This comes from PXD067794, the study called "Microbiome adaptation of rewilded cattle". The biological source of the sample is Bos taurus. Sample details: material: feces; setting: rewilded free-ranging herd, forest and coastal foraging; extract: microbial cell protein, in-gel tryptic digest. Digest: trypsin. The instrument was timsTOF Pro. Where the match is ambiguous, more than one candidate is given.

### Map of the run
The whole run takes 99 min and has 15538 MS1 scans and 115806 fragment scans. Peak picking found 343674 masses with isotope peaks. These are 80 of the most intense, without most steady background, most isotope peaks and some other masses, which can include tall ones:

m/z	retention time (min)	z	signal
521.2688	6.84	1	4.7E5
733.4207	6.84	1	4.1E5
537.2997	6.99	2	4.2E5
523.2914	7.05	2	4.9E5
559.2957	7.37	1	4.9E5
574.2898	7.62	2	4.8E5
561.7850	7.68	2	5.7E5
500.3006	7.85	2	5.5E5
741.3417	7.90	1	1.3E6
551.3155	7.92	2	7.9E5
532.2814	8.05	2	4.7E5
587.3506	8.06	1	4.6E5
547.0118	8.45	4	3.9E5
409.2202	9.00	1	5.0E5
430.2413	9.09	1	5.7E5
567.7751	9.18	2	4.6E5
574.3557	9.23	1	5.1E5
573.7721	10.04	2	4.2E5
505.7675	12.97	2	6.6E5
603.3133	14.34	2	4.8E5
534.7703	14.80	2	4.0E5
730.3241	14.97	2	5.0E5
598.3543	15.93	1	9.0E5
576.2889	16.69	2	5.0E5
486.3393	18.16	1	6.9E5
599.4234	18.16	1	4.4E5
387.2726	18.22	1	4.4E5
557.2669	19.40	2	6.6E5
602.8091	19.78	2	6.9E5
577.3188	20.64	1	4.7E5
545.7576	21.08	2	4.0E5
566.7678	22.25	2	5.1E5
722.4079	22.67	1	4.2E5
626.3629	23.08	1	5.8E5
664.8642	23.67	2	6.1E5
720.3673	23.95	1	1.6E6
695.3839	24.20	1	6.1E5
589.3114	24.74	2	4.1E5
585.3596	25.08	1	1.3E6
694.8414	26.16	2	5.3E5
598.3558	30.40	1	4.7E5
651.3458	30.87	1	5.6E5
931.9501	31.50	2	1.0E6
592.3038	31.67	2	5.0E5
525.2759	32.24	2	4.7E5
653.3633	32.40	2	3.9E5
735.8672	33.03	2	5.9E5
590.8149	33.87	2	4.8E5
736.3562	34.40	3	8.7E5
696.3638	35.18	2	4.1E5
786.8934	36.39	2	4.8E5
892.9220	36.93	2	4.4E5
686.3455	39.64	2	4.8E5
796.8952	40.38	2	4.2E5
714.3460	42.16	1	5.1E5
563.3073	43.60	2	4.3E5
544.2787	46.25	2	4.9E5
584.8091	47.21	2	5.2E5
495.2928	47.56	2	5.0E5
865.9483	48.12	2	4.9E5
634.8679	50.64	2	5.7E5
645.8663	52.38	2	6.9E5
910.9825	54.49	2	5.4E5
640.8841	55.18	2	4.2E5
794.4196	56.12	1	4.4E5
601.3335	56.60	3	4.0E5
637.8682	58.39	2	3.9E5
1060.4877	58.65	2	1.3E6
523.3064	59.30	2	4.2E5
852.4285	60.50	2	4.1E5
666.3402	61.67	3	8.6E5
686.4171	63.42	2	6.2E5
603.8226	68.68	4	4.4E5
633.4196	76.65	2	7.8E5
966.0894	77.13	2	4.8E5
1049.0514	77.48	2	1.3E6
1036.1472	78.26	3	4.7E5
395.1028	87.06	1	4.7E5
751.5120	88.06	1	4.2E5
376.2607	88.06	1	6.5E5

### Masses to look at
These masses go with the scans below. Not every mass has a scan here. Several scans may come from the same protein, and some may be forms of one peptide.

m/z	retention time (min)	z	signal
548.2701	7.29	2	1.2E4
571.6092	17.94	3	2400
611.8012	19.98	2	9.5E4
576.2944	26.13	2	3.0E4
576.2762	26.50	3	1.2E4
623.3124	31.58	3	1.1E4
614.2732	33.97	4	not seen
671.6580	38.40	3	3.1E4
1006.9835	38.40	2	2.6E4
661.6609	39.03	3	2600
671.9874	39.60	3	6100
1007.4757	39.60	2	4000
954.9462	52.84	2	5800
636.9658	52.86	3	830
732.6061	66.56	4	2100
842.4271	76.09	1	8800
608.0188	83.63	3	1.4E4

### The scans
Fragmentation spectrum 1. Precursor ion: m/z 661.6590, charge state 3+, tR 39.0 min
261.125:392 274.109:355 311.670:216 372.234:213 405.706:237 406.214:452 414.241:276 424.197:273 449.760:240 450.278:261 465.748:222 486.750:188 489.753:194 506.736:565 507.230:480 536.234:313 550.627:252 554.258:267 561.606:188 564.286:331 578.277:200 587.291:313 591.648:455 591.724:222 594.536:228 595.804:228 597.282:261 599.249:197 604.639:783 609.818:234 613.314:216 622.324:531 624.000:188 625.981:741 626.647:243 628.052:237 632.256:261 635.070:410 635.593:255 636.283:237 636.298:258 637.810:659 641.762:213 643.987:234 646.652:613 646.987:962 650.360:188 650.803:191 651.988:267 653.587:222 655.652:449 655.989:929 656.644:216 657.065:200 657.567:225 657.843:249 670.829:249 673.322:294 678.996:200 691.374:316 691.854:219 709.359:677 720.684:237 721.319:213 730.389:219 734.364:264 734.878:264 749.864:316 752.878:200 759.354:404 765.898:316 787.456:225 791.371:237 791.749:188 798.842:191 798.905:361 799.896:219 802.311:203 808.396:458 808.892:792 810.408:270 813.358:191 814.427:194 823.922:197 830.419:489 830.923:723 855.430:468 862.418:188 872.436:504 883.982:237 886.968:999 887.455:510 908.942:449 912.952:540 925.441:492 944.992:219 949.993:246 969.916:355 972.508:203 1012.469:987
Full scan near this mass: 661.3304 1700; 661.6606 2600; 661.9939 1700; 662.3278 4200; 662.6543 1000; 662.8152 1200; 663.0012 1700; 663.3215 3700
Shortlist:
  [Carbamidomethyl]-TDLEKDIVSDTSGDFRK | 75%
From: Annexin A2 (ANXA2, P04272), if the peptide is right
Assignments:
ion	m/z
y5++	311.67
y7++	405.71
y3	450.28
y9++	506.74
b10-H2O++	578.28
b10++	587.29
y5	622.32
b11++	637.81
p-H2O+++	655.65
p-NH3+++	655.99
y6	709.36
y13++	734.36
b6	759.35
y14++	798.91
y7	810.41
y15++	855.43
b7	872.44
y16++	912.95
y8	925.44
y9	1012.47

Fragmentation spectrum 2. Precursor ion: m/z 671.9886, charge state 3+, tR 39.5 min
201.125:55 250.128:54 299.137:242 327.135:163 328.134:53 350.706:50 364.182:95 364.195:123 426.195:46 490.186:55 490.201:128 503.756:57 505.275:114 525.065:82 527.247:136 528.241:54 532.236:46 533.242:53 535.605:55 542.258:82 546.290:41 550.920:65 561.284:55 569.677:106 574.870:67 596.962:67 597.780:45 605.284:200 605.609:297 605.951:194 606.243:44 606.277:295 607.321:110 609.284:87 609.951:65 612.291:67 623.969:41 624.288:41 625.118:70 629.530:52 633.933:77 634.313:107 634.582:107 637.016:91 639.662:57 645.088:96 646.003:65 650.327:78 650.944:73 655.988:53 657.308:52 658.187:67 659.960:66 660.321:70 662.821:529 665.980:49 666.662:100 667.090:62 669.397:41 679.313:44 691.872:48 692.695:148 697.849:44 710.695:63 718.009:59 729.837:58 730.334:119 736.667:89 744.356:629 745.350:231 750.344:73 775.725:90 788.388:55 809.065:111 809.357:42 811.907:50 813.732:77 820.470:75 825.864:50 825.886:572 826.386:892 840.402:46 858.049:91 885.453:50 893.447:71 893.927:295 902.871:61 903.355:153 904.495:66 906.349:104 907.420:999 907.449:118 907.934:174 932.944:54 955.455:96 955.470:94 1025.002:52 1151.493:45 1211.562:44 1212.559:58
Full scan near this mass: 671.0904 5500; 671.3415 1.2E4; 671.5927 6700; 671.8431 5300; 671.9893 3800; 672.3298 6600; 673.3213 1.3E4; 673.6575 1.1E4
Shortlist:
  SLYYYIQQDTKGDYQ[Deamidated]K | 70%
  SLYYYIQQ[Deamidated]DTKGDYQK | 10%
  SLYYYIQ[Deamidated]QDTKGDYQK | 10%
The site of the modification is ambiguous.
From: Annexin A2 (ANXA2, P04272)
Assignments (first sequence):
ion	m/z
b2	201.13
b3	364.18
int(YYY)	490.20
b4	527.25
y9-H2O++	533.24
y9++	542.26
y14+++	605.28
y10++	606.28
y11++	662.82
p-H2O+++	665.98
y12++	744.36
y13++	825.89
y13++ 13C	826.39
y7	840.40
y14++	907.42
y8	955.46
y10	1211.56
y10 13C	1212.56

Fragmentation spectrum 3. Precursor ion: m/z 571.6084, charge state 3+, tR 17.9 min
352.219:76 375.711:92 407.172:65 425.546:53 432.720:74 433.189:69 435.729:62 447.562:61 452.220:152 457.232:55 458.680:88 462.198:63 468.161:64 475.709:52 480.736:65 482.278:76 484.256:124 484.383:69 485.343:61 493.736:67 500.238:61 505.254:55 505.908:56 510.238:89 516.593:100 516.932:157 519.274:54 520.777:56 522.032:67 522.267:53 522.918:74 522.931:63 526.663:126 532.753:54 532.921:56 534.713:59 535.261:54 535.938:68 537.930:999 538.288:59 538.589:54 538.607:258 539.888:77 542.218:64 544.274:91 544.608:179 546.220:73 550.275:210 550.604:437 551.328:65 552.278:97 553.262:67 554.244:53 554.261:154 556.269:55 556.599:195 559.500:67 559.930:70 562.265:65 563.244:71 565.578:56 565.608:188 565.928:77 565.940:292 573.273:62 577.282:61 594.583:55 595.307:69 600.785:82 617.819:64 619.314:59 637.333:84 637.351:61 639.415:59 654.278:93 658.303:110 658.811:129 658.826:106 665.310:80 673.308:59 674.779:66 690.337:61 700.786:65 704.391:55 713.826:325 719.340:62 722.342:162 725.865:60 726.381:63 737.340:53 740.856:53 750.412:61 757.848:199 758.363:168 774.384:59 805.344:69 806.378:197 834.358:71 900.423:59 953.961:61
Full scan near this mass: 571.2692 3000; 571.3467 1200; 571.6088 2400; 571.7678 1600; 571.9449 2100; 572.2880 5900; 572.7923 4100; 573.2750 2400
Shortlist:
  TPAQYDASELK[Carbamidomethyl]ASM[Oxidation]K | 90%
From: Annexin A2 (ANXA2, P04272)
Assignments:
ion	m/z
y6++	375.71
y4	452.22
y9++	519.27
p-CH4SO+++	550.28
p-H2O+++	565.61
p-NH3+++	565.94
y5-H2O	619.31
y5	637.33
y11++	658.30
y12-CH4SO++	690.34
y12-NH3++	713.83
y12++	722.34
y6	750.41
y13++	757.85
y14-CH4SO++	774.38
y14++	806.38
b8	834.36

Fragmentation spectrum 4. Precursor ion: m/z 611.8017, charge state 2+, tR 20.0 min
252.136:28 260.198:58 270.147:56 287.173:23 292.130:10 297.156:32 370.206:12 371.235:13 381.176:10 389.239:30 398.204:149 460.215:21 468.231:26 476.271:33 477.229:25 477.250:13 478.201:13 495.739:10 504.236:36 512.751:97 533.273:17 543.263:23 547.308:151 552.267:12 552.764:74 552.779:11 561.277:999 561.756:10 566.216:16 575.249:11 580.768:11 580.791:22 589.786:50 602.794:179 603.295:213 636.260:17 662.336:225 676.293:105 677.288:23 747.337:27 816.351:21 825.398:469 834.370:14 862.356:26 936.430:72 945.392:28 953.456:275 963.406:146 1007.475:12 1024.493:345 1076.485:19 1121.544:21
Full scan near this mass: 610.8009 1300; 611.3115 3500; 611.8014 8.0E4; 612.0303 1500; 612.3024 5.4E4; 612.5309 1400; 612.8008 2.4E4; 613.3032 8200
Compared with scan 3, the neutral mass is about 490.21 Da lighter. Shared peaks include that scan's b8. Moved by the same mass, divided by the ion's charge: that scan's y6 to 260.20 (y2 here), y12++ to 477.23 (y8++ here), y13++ to 512.75 (y9++ here).
Shortlist:
  TPAQYDASELK | 99%
From: Annexin A2 (ANXA2, P04272)
Assignments:
ion	m/z
b3-H2O	252.14
y2	260.20
b3	270.15
int(QY)	292.13
int(PAQ)	297.16
a4	370.21
b4-NH3	381.18
y3	389.24
b4	398.20
int(PAQY)	460.22
y8-H2O++	468.23
y4	476.27
y8++	477.23
y9-NH3++	504.24
y9++	512.75
y5	547.31
y10-H2O++	552.27
y10-NH3++	552.76
int(PAQYD)	575.25
p-H2O++	602.79
p-H2O++ 13C	603.30
y6	662.34
b6	676.29
b7	747.34
b8-H2O	816.35
y7	825.40
b8	834.37
y8-NH3	936.43
b9-H2O	945.39
y8	953.46
b9	963.41
y9-NH3	1007.48
y9	1024.49
b10	1076.49
y10	1121.54

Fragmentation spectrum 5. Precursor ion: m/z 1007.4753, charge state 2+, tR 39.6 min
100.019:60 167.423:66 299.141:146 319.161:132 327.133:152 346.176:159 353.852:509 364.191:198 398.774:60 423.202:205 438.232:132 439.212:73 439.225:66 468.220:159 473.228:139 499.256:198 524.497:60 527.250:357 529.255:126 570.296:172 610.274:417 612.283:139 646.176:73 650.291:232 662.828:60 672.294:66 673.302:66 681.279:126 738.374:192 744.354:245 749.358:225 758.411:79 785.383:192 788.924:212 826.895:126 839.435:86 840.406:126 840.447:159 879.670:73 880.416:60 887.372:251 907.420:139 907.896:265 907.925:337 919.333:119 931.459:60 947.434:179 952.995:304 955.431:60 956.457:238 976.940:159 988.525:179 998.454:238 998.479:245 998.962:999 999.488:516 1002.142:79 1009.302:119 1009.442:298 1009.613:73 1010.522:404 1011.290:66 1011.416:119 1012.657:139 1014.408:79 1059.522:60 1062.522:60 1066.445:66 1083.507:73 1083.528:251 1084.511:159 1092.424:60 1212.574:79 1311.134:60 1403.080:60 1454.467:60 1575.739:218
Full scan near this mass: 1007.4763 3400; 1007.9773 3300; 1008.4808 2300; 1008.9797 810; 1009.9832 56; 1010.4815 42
Shortlist:
  SLYYYIQQDTKGDYQ[Deamidated]K | 50%
  SLYYYIQQ[Deamidated]DTKGDYQK | 15%
The site of the modification is ambiguous.
From: Annexin A2 (ANXA2, P04272), if the peptide is right
Assignments (first sequence):
ion	m/z
b3-H2O	346.18
b3	364.19
y3	439.23
a4	499.26
b4	527.25
y11++	662.83
b5-H2O	672.29
y12++	744.35
b6-H2O	785.38
y7	840.41
y14++	907.42
b7	931.46
y8	955.43
p-H2O++	998.48
p-NH3++	998.96
b8	1059.52
y9	1083.51
b13	1575.74

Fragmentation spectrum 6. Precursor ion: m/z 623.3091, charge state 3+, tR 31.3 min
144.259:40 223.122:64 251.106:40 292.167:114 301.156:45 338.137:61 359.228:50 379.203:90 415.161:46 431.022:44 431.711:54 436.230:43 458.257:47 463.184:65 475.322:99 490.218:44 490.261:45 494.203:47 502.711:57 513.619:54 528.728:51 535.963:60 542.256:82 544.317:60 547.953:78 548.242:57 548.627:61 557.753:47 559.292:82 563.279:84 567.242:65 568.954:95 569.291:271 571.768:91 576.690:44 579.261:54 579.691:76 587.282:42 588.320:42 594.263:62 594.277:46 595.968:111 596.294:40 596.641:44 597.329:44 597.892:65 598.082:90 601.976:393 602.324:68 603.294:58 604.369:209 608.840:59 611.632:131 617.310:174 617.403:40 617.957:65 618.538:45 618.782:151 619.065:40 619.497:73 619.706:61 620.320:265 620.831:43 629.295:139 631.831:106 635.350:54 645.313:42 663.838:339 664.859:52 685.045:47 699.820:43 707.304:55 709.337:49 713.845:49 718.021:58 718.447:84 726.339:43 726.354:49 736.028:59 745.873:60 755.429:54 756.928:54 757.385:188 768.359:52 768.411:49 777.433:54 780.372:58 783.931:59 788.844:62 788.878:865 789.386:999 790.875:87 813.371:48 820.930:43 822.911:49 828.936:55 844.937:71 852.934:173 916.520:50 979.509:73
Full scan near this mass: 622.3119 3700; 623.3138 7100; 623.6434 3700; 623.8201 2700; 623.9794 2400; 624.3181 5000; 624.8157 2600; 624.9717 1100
Shortlist:
  YKSYSPYDM[Oxidation]LESIKK | 99%
From: Annexin A2 (ANXA2, P04272)
Assignments:
ion	m/z
b2	292.17
int(SYS)	338.14
y6++	359.23
b3	379.20
int(SPYD)	463.18
y4	475.32
y8++	490.26
b8-NH3++	494.20
b4	542.26
y9-NH3++	563.28
b9-H2O++	567.24
y14+++	568.95
y10-CH4SO++	588.32
p-CH4SO+++	601.98
y5	604.37
p-H2O+++	617.31
y10++	620.32
b5	629.30
y11++	663.84
b6	726.34
y13-NH3++	780.37
b13-NH3++	788.84
y13++	788.88
y13++ 13C	789.39
y14-CH4SO++	820.93
y14++	852.93
y8	979.51

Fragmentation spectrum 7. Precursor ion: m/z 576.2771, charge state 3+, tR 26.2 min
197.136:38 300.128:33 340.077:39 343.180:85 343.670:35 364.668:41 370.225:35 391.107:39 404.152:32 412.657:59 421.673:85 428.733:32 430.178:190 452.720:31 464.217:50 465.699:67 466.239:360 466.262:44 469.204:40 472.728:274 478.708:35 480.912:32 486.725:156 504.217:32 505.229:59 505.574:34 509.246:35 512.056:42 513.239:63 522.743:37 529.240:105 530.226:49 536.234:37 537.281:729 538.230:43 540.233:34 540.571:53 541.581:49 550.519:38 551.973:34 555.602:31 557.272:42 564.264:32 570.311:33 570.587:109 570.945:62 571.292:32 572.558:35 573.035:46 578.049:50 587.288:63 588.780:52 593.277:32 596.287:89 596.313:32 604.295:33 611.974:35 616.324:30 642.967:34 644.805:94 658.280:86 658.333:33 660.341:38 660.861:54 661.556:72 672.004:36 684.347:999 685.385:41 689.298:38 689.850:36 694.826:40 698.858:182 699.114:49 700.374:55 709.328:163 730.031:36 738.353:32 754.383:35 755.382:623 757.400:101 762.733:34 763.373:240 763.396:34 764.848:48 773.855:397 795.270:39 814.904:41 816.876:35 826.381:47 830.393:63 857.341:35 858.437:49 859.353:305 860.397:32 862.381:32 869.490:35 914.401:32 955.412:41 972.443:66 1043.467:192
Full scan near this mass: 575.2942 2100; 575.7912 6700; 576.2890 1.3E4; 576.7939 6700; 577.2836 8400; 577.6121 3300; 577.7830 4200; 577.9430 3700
Shortlist:
  SNEQRQ[Deamidated]DIAFAYQR | 60%
  SNEQ[Deamidated]RQDIAFAYQR | 40%
The site of the modification is ambiguous.
From: Annexin A2 (ANXA2, P04272)
Assignments (first sequence):
ion	m/z
b7-NH3++	421.67
b7++	430.18
y3	466.24
b8++	486.73
b9-H2O++	513.24
int(QRQ[Deamidated]D)	529.24
y4	537.28
y5	684.35
y11-H2O++	689.85
y11++	698.86
y6-NH3	738.35
y12-H2O++	754.38
y6	755.38
y12++	763.37
b7	859.35
b8-NH3	955.41
b8	972.44
b9	1043.47

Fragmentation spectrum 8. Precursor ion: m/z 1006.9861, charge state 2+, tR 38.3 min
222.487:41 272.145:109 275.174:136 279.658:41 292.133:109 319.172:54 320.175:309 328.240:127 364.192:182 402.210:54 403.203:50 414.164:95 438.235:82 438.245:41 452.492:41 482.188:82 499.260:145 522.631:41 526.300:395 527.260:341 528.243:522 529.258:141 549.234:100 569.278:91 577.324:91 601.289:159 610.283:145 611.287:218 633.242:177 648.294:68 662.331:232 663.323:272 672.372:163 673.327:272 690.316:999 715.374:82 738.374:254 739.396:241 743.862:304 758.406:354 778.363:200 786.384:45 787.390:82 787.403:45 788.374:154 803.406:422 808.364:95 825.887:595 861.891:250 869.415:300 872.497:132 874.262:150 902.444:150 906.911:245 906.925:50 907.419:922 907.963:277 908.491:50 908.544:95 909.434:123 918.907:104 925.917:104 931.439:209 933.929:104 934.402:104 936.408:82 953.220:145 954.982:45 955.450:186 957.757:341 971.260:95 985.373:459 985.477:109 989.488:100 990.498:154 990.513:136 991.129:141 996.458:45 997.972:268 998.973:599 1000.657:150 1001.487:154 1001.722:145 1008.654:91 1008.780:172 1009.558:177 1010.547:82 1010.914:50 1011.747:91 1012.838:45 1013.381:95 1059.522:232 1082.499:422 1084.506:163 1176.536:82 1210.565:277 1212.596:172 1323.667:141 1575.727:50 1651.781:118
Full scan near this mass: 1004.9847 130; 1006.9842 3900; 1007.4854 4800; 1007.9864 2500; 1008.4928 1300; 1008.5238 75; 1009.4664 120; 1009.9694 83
Shortlist:
  SLYYYIQQDTKGDYQK | 99%
From: Annexin A2 (ANXA2, P04272)
Assignments:
ion	m/z
y2	275.17
b3	364.19
y3	438.24
b4	527.26
y5	610.28
y11++	662.33
b5	690.32
y6	738.37
y12++	743.86
b13++	788.37
b6	803.41
y14++	906.93
b7	931.44
b15++	933.93
p-H2O++	997.97
b8	1059.52
y9	1082.50
y10	1210.57
y11	1323.67
b13	1575.73

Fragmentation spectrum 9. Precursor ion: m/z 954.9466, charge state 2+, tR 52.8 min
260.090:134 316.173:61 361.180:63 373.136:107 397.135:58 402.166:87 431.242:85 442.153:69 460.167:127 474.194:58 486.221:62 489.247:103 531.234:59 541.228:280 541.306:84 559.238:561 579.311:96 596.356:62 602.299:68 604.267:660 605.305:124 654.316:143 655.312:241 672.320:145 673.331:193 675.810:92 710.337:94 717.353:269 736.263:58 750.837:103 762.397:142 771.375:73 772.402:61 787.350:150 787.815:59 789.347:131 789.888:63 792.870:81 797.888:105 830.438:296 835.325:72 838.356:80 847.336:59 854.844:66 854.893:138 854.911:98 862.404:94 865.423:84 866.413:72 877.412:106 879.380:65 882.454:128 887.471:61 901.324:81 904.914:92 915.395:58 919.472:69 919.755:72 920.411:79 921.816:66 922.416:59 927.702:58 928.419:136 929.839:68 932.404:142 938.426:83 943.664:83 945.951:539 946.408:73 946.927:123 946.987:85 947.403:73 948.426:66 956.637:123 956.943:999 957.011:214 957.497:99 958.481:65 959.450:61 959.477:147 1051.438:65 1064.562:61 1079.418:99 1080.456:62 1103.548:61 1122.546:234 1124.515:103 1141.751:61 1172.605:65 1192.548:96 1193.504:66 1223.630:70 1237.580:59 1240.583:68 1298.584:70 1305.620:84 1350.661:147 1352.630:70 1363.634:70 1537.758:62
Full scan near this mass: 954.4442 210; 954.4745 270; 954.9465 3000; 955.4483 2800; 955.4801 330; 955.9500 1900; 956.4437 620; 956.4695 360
Shortlist:
  AEDGSVIDYELIDQDAR | 99%
From: Annexin A2 (ANXA2, P04272)
Assignments:
ion	m/z
int(DGS)	260.09
y3	361.18
b4	373.14
b5-H2O	442.15
b5	460.17
y4	489.25
b6-H2O	541.23
b6	559.24
y5	604.27
b7-H2O	654.32
b7	672.32
y6	717.35
b8	787.35
y7	830.44
y15++	854.91
b9-H2O	932.40
p-H2O++	945.95
y8	959.48
y9	1122.55
b11	1192.55
y10	1237.58
b12	1305.62
y11	1350.66

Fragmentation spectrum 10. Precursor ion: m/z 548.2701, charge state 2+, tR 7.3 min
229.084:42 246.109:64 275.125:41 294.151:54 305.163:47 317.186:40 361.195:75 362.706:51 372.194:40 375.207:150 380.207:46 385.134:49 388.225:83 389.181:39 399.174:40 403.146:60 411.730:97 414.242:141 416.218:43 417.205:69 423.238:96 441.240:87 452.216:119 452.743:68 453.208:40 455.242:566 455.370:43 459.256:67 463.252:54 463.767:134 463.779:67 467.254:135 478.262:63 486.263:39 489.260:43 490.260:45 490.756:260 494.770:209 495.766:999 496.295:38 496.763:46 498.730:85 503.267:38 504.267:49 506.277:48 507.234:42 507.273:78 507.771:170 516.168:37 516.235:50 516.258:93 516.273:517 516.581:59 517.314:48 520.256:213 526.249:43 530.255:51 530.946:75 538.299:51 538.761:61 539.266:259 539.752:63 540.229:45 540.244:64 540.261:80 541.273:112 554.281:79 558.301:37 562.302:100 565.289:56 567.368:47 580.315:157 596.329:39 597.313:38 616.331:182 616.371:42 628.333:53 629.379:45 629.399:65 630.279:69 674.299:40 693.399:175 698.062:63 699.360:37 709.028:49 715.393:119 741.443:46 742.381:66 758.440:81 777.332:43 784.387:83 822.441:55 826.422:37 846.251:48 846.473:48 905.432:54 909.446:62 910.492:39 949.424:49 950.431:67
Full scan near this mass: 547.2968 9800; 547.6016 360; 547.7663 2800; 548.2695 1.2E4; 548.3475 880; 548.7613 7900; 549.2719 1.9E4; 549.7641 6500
Shortlist:
  DASELKASM[Oxidation]K | 99%
From: Annexin A2 (ANXA2, P04272)
Assignments:
ion	m/z
a3	246.11
y2	294.15
y3-CH4SO	317.19
b4-H2O	385.13
b4	403.15
y7++	411.73
y8-CH4SO++	423.24
y4	452.22
y8++	455.24
y9++	490.76
b5	516.24
p-CH4SO++	516.27
p-H2O++	539.27
p-NH3++	539.75
y5-H2O	562.30
y5	580.32
y6-CH4SO	629.40
y6	693.40
y7-CH4SO	758.44
b8-H2O	784.39
y7	822.44
b9	949.42

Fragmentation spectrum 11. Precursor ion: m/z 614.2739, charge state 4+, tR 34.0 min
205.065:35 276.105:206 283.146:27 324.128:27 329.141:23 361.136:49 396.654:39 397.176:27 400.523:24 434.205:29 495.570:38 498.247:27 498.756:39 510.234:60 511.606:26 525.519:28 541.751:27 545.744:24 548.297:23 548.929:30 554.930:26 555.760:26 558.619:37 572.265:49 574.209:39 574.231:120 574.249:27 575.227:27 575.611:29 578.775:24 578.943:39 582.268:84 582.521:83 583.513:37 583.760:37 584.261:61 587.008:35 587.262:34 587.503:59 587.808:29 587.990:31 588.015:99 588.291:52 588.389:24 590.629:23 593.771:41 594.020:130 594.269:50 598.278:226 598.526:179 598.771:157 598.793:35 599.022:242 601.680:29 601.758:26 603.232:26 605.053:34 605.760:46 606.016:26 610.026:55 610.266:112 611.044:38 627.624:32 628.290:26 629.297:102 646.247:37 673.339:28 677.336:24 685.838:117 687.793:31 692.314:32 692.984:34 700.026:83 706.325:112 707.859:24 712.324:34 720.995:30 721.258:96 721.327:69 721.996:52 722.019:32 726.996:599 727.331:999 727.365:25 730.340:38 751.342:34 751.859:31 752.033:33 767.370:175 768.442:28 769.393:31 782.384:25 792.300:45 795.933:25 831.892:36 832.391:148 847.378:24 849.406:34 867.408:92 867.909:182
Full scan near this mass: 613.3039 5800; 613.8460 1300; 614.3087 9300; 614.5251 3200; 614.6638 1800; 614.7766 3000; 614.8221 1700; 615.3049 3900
Shortlist:
  M[Oxidation]GAPGSGM[Oxidation]AEYLFDKHTLGHSES | 99%
From: Ferritin heavy chain (FTH1, O46414)
Assignments:
ion	m/z
b2	205.07
b3	276.11
y8++	434.21
y9++	498.25
b7-CH4SO	510.23
y14+++	554.93
y10++	555.76
b7	574.23
p-CH4SO++++	598.28
p-CH4SO++++ 13C	598.53
p-NH3++++	610.03
y16+++	627.62
y6	629.30
y12-NH3++	677.34
y12++	685.84
y7-H2O	712.32
b8	721.26
y20+++	727.00
y20+++ 13C	727.33
y7	730.34
y13++	767.37
b9	792.30
y14++	831.89
y8	867.41

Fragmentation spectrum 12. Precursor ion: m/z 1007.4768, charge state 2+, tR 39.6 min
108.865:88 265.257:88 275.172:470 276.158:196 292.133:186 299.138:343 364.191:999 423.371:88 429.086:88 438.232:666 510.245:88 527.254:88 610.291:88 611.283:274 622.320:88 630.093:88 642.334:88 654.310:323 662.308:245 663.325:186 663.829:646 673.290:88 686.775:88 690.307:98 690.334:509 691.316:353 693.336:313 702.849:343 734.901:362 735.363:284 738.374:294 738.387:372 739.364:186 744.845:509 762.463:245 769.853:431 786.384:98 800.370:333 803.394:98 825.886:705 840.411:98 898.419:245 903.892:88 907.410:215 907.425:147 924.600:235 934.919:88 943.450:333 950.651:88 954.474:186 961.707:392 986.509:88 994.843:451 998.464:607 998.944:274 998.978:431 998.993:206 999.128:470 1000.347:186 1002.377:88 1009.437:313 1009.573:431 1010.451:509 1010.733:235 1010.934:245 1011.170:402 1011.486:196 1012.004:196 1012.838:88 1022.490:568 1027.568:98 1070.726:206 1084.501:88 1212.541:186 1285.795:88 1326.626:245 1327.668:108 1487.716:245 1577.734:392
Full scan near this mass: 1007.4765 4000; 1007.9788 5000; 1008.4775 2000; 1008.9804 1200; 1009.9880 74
Shortlist:
  SLYYYIQ[Deamidated]QDTKGDYQK | 40%
  SLYYYIQQ[Deamidated]DTKGDYQK | 25%
The site of the modification is ambiguous.
From: Annexin A2 (ANXA2, P04272), if the peptide is right
Assignments (first sequence):
ion	m/z
y2	275.17
b3	364.19
y3	438.23
b4	527.25
y5	610.29
y11-NH3++	654.31
b5	690.31
b11++	702.85
y12-H2O++	735.36
y6	738.37
b6	803.39
y13++	825.89
y14-H2O++	898.42
y14++	907.41
p-H2O++	998.46
p-NH3++	998.98
y12	1487.72

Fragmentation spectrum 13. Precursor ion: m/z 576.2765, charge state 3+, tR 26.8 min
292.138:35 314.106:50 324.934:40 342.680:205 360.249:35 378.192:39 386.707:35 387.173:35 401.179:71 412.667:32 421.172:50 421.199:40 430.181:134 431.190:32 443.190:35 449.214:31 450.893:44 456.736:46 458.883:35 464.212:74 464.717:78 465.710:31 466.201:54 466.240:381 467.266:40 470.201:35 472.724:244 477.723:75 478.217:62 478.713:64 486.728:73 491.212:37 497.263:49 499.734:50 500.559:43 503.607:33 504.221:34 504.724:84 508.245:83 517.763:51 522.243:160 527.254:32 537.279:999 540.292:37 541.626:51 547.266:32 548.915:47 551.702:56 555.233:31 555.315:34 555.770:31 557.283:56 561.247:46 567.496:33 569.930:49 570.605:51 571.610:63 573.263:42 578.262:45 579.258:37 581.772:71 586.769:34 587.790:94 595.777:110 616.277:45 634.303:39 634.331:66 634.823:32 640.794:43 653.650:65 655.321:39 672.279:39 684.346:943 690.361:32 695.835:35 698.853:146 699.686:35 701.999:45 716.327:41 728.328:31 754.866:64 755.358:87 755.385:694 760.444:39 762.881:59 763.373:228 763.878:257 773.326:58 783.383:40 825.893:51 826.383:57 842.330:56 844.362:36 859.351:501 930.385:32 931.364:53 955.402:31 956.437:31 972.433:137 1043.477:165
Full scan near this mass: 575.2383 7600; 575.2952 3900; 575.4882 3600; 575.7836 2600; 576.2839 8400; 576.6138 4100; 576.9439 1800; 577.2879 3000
Shortlist:
  SNEQ[Deamidated]RQDIAFAYQR | 75%
  SNEQRQ[Deamidated]DIAFAYQR | 20%
The site of the modification is ambiguous.
From: Annexin A2 (ANXA2, P04272)
Assignments (first sequence):
ion	m/z
y5++	342.68
y6++	378.19
b7-H2O++	421.17
b7++	430.18
y3-NH3	449.21
y3	466.24
b8-H2O++	477.72
b8++	486.73
b9++	522.24
y4	537.28
y13+++	547.27
p-NH3+++	570.61
b10-H2O++	586.77
b10++	595.78
b5	616.28
y10++	634.33
y5	684.35
y11++	698.85
y12-NH3++	754.87
y6	755.39
y12++	763.37
y12++ 13C	763.88
b7-NH3	842.33
b7	859.35
b8-NH3	955.40
b8	972.43
b9	1043.48

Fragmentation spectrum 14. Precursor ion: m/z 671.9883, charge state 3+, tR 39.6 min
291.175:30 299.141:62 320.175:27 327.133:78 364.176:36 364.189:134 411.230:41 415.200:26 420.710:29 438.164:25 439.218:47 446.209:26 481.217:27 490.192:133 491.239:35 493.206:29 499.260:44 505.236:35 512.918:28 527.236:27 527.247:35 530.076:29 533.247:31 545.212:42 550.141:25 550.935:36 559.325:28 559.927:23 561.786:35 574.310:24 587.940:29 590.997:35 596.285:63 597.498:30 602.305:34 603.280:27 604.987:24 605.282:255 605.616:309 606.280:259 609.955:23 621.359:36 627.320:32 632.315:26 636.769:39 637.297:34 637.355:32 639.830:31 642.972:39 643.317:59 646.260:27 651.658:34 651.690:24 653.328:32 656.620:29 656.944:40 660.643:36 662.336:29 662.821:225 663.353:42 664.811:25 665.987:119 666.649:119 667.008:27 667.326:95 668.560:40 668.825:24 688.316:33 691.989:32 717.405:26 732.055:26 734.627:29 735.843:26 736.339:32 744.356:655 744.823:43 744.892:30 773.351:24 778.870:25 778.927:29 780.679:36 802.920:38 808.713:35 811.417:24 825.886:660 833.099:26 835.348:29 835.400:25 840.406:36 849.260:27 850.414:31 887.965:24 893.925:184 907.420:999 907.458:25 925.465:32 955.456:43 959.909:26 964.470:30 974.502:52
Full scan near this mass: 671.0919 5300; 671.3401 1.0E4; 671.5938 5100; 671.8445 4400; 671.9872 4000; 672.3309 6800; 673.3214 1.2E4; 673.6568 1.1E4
Against scan 8, the neutral mass is about 0.99 Da heavier. Recurring here: that scan's b3. Moved by the same mass, divided by the ion's charge: scan 8's y3 to 439.22, y11++ to 662.82, y12++ to 744.36, y14++ to 907.42.
Shortlist:
  SLYYYIQQDTKGDYQ[Deamidated]K | 80%
From: Annexin A2 (ANXA2, P04272), if the peptide is right
Assignments:
ion	m/z
int(YY-CO)	299.14
int(YY)	327.13
b3	364.19
y7++	420.71
y3	439.22
b4	527.25
y9-H2O++	533.25
int(LYYY)	603.28
y14+++	605.28
y14+++ 13C	605.62
y10++	606.28
y15+++	642.97
y11++	662.82
p-H2O+++	665.99
y12-NH3++	735.84
y12-NH3++ 13C	736.34
y12++	744.36
y13++	825.89
y7	840.41
y14++	907.42
y15-NH3++	955.46

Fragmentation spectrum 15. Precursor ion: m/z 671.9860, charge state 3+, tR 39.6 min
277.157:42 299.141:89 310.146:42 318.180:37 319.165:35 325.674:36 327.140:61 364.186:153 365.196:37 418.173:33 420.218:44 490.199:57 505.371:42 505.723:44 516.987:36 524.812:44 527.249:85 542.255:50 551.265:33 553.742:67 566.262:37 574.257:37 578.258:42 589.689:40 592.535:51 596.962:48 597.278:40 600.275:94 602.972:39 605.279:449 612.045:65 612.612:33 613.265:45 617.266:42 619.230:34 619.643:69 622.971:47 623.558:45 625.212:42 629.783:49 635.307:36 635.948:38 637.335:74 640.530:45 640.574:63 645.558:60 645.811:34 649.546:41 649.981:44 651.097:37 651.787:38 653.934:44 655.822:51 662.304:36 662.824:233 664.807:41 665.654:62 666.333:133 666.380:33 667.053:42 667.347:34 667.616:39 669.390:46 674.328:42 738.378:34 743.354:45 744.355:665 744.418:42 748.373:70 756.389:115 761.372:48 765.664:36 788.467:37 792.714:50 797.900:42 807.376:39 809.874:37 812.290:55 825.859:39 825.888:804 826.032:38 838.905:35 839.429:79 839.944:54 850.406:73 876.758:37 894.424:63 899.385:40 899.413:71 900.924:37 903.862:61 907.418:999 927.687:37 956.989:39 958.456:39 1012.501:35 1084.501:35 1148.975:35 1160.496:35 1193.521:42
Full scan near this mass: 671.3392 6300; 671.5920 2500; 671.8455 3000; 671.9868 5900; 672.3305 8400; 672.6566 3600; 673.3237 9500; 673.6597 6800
Against scan 8, this peptide measures about 0.98 Da heavier. Shared peaks include that scan's b3, b4 and y6. Moved by the same mass, divided by the ion's charge: that scan's y11++ to 662.82, y12++ to 744.36, y14++ to 907.42.
Shortlist:
  SLYYYIQQ[Deamidated]DTKGDYQK | 70%
  SLYYYIQ[Deamidated]QDTKGDYQK | 20%
The site of the modification is ambiguous.
From: Annexin A2 (ANXA2, P04272)
Assignments (first sequence):
ion	m/z
int(LY)	277.16
b3	364.19
y7++	420.22
int(YYY)	490.20
b4	527.25
y9++	542.26
y10-H2O++	597.28
y14+++	605.28
y11++	662.82
y6	738.38
y12++	744.36
y13++	825.89
y7	839.43
y14++	907.42

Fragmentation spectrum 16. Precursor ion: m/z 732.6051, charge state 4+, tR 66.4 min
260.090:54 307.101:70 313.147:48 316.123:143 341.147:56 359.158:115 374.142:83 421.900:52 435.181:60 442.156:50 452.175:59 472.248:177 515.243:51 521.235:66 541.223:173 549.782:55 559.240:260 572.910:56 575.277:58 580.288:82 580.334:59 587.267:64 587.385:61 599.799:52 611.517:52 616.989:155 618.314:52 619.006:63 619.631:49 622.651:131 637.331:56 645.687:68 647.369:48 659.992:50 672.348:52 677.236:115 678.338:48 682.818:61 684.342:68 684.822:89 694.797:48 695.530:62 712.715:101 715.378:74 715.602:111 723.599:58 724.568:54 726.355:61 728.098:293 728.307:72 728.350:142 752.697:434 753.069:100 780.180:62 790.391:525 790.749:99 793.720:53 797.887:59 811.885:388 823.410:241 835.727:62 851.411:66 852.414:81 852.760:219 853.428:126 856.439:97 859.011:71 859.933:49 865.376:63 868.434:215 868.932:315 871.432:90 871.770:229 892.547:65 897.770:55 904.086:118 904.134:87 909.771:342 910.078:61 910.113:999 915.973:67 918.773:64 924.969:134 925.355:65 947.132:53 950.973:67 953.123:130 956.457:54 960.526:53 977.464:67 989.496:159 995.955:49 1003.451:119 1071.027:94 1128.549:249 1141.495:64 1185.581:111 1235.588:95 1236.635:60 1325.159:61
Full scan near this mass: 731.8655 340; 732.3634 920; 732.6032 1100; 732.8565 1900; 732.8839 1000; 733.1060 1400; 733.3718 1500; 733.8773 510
Shortlist:
  AEDGSVIDYELIDQ[Deamidated]DARDLYDAGVKR | 65%
From: Annexin A2 (ANXA2, P04272), if the peptide is right
Assignments:
ion	m/z
int(DGS)	260.09
int(DGSV)	359.16
y11+++	421.90
b5-H2O	442.16
b6-H2O	541.22
b6	559.24
y16+++	616.99
y17+++	659.99
p-H2O++++	728.10
p-NH3++++	728.35
y19+++	752.70
y20+++	790.39
y14++	811.89
y21+++	823.41
y22+++	852.41
y15-NH3++	859.93
y15++	868.43
y15++ 13C	868.93
y23+++	871.43
y23+++ 13C	871.77
y24+++	909.77
y24+++ 13C	910.11
y16-H2O++	915.97
y16++	924.97
y17++	989.50
y18++	1071.03
y19++	1128.55

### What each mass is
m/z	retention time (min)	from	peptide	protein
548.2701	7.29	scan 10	DASELKASM[Oxidation]K	ANXA2
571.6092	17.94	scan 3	TPAQYDASELK[Carbamidomethyl]ASM[Oxidation]K	ANXA2
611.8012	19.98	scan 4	TPAQYDASELK	ANXA2
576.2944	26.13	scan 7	SNEQRQ[Deamidated]DIAFAYQR (site uncertain)	ANXA2
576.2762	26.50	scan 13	SNEQ[Deamidated]RQDIAFAYQR (site uncertain)	ANXA2
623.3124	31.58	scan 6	YKSYSPYDM[Oxidation]LESIKK	ANXA2
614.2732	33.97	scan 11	M[Oxidation]GAPGSGM[Oxidation]AEYLFDKHTLGHSES	FTH1
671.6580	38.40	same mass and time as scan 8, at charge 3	SLYYYIQQDTKGDYQK	ANXA2
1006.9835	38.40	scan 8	SLYYYIQQDTKGDYQK	ANXA2
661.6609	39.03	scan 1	[Carbamidomethyl]-TDLEKDIVSDTSGDFRK (uncertain)	ANXA2, if the peptide is right
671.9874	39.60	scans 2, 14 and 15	SLYYYIQQDTKGDYQ[Deamidated]K (uncertain)	ANXA2, if the peptide is right
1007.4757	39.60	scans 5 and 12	SLYYYIQQDTKGDYQ[Deamidated]K (only a guess)	ANXA2, if the peptide is right
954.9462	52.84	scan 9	AEDGSVIDYELIDQDAR	ANXA2
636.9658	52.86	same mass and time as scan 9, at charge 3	AEDGSVIDYELIDQDAR	ANXA2
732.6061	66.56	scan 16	AEDGSVIDYELIDQ[Deamidated]DARDLYDAGVKR (uncertain)	ANXA2, if the peptide is right
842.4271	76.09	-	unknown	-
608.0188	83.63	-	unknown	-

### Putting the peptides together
- Scans 2, 3, 4, 6, 7, 8, 9, 10, 13 and 15: 7 peptides of Annexin A2 (ANXA2, P04272). These scans cover residues 64-77, 105-119, 180-196, 232-246 and 314-329 of its 339 residues. Scans 1, 5, 12, 14 and 16 may belong here too.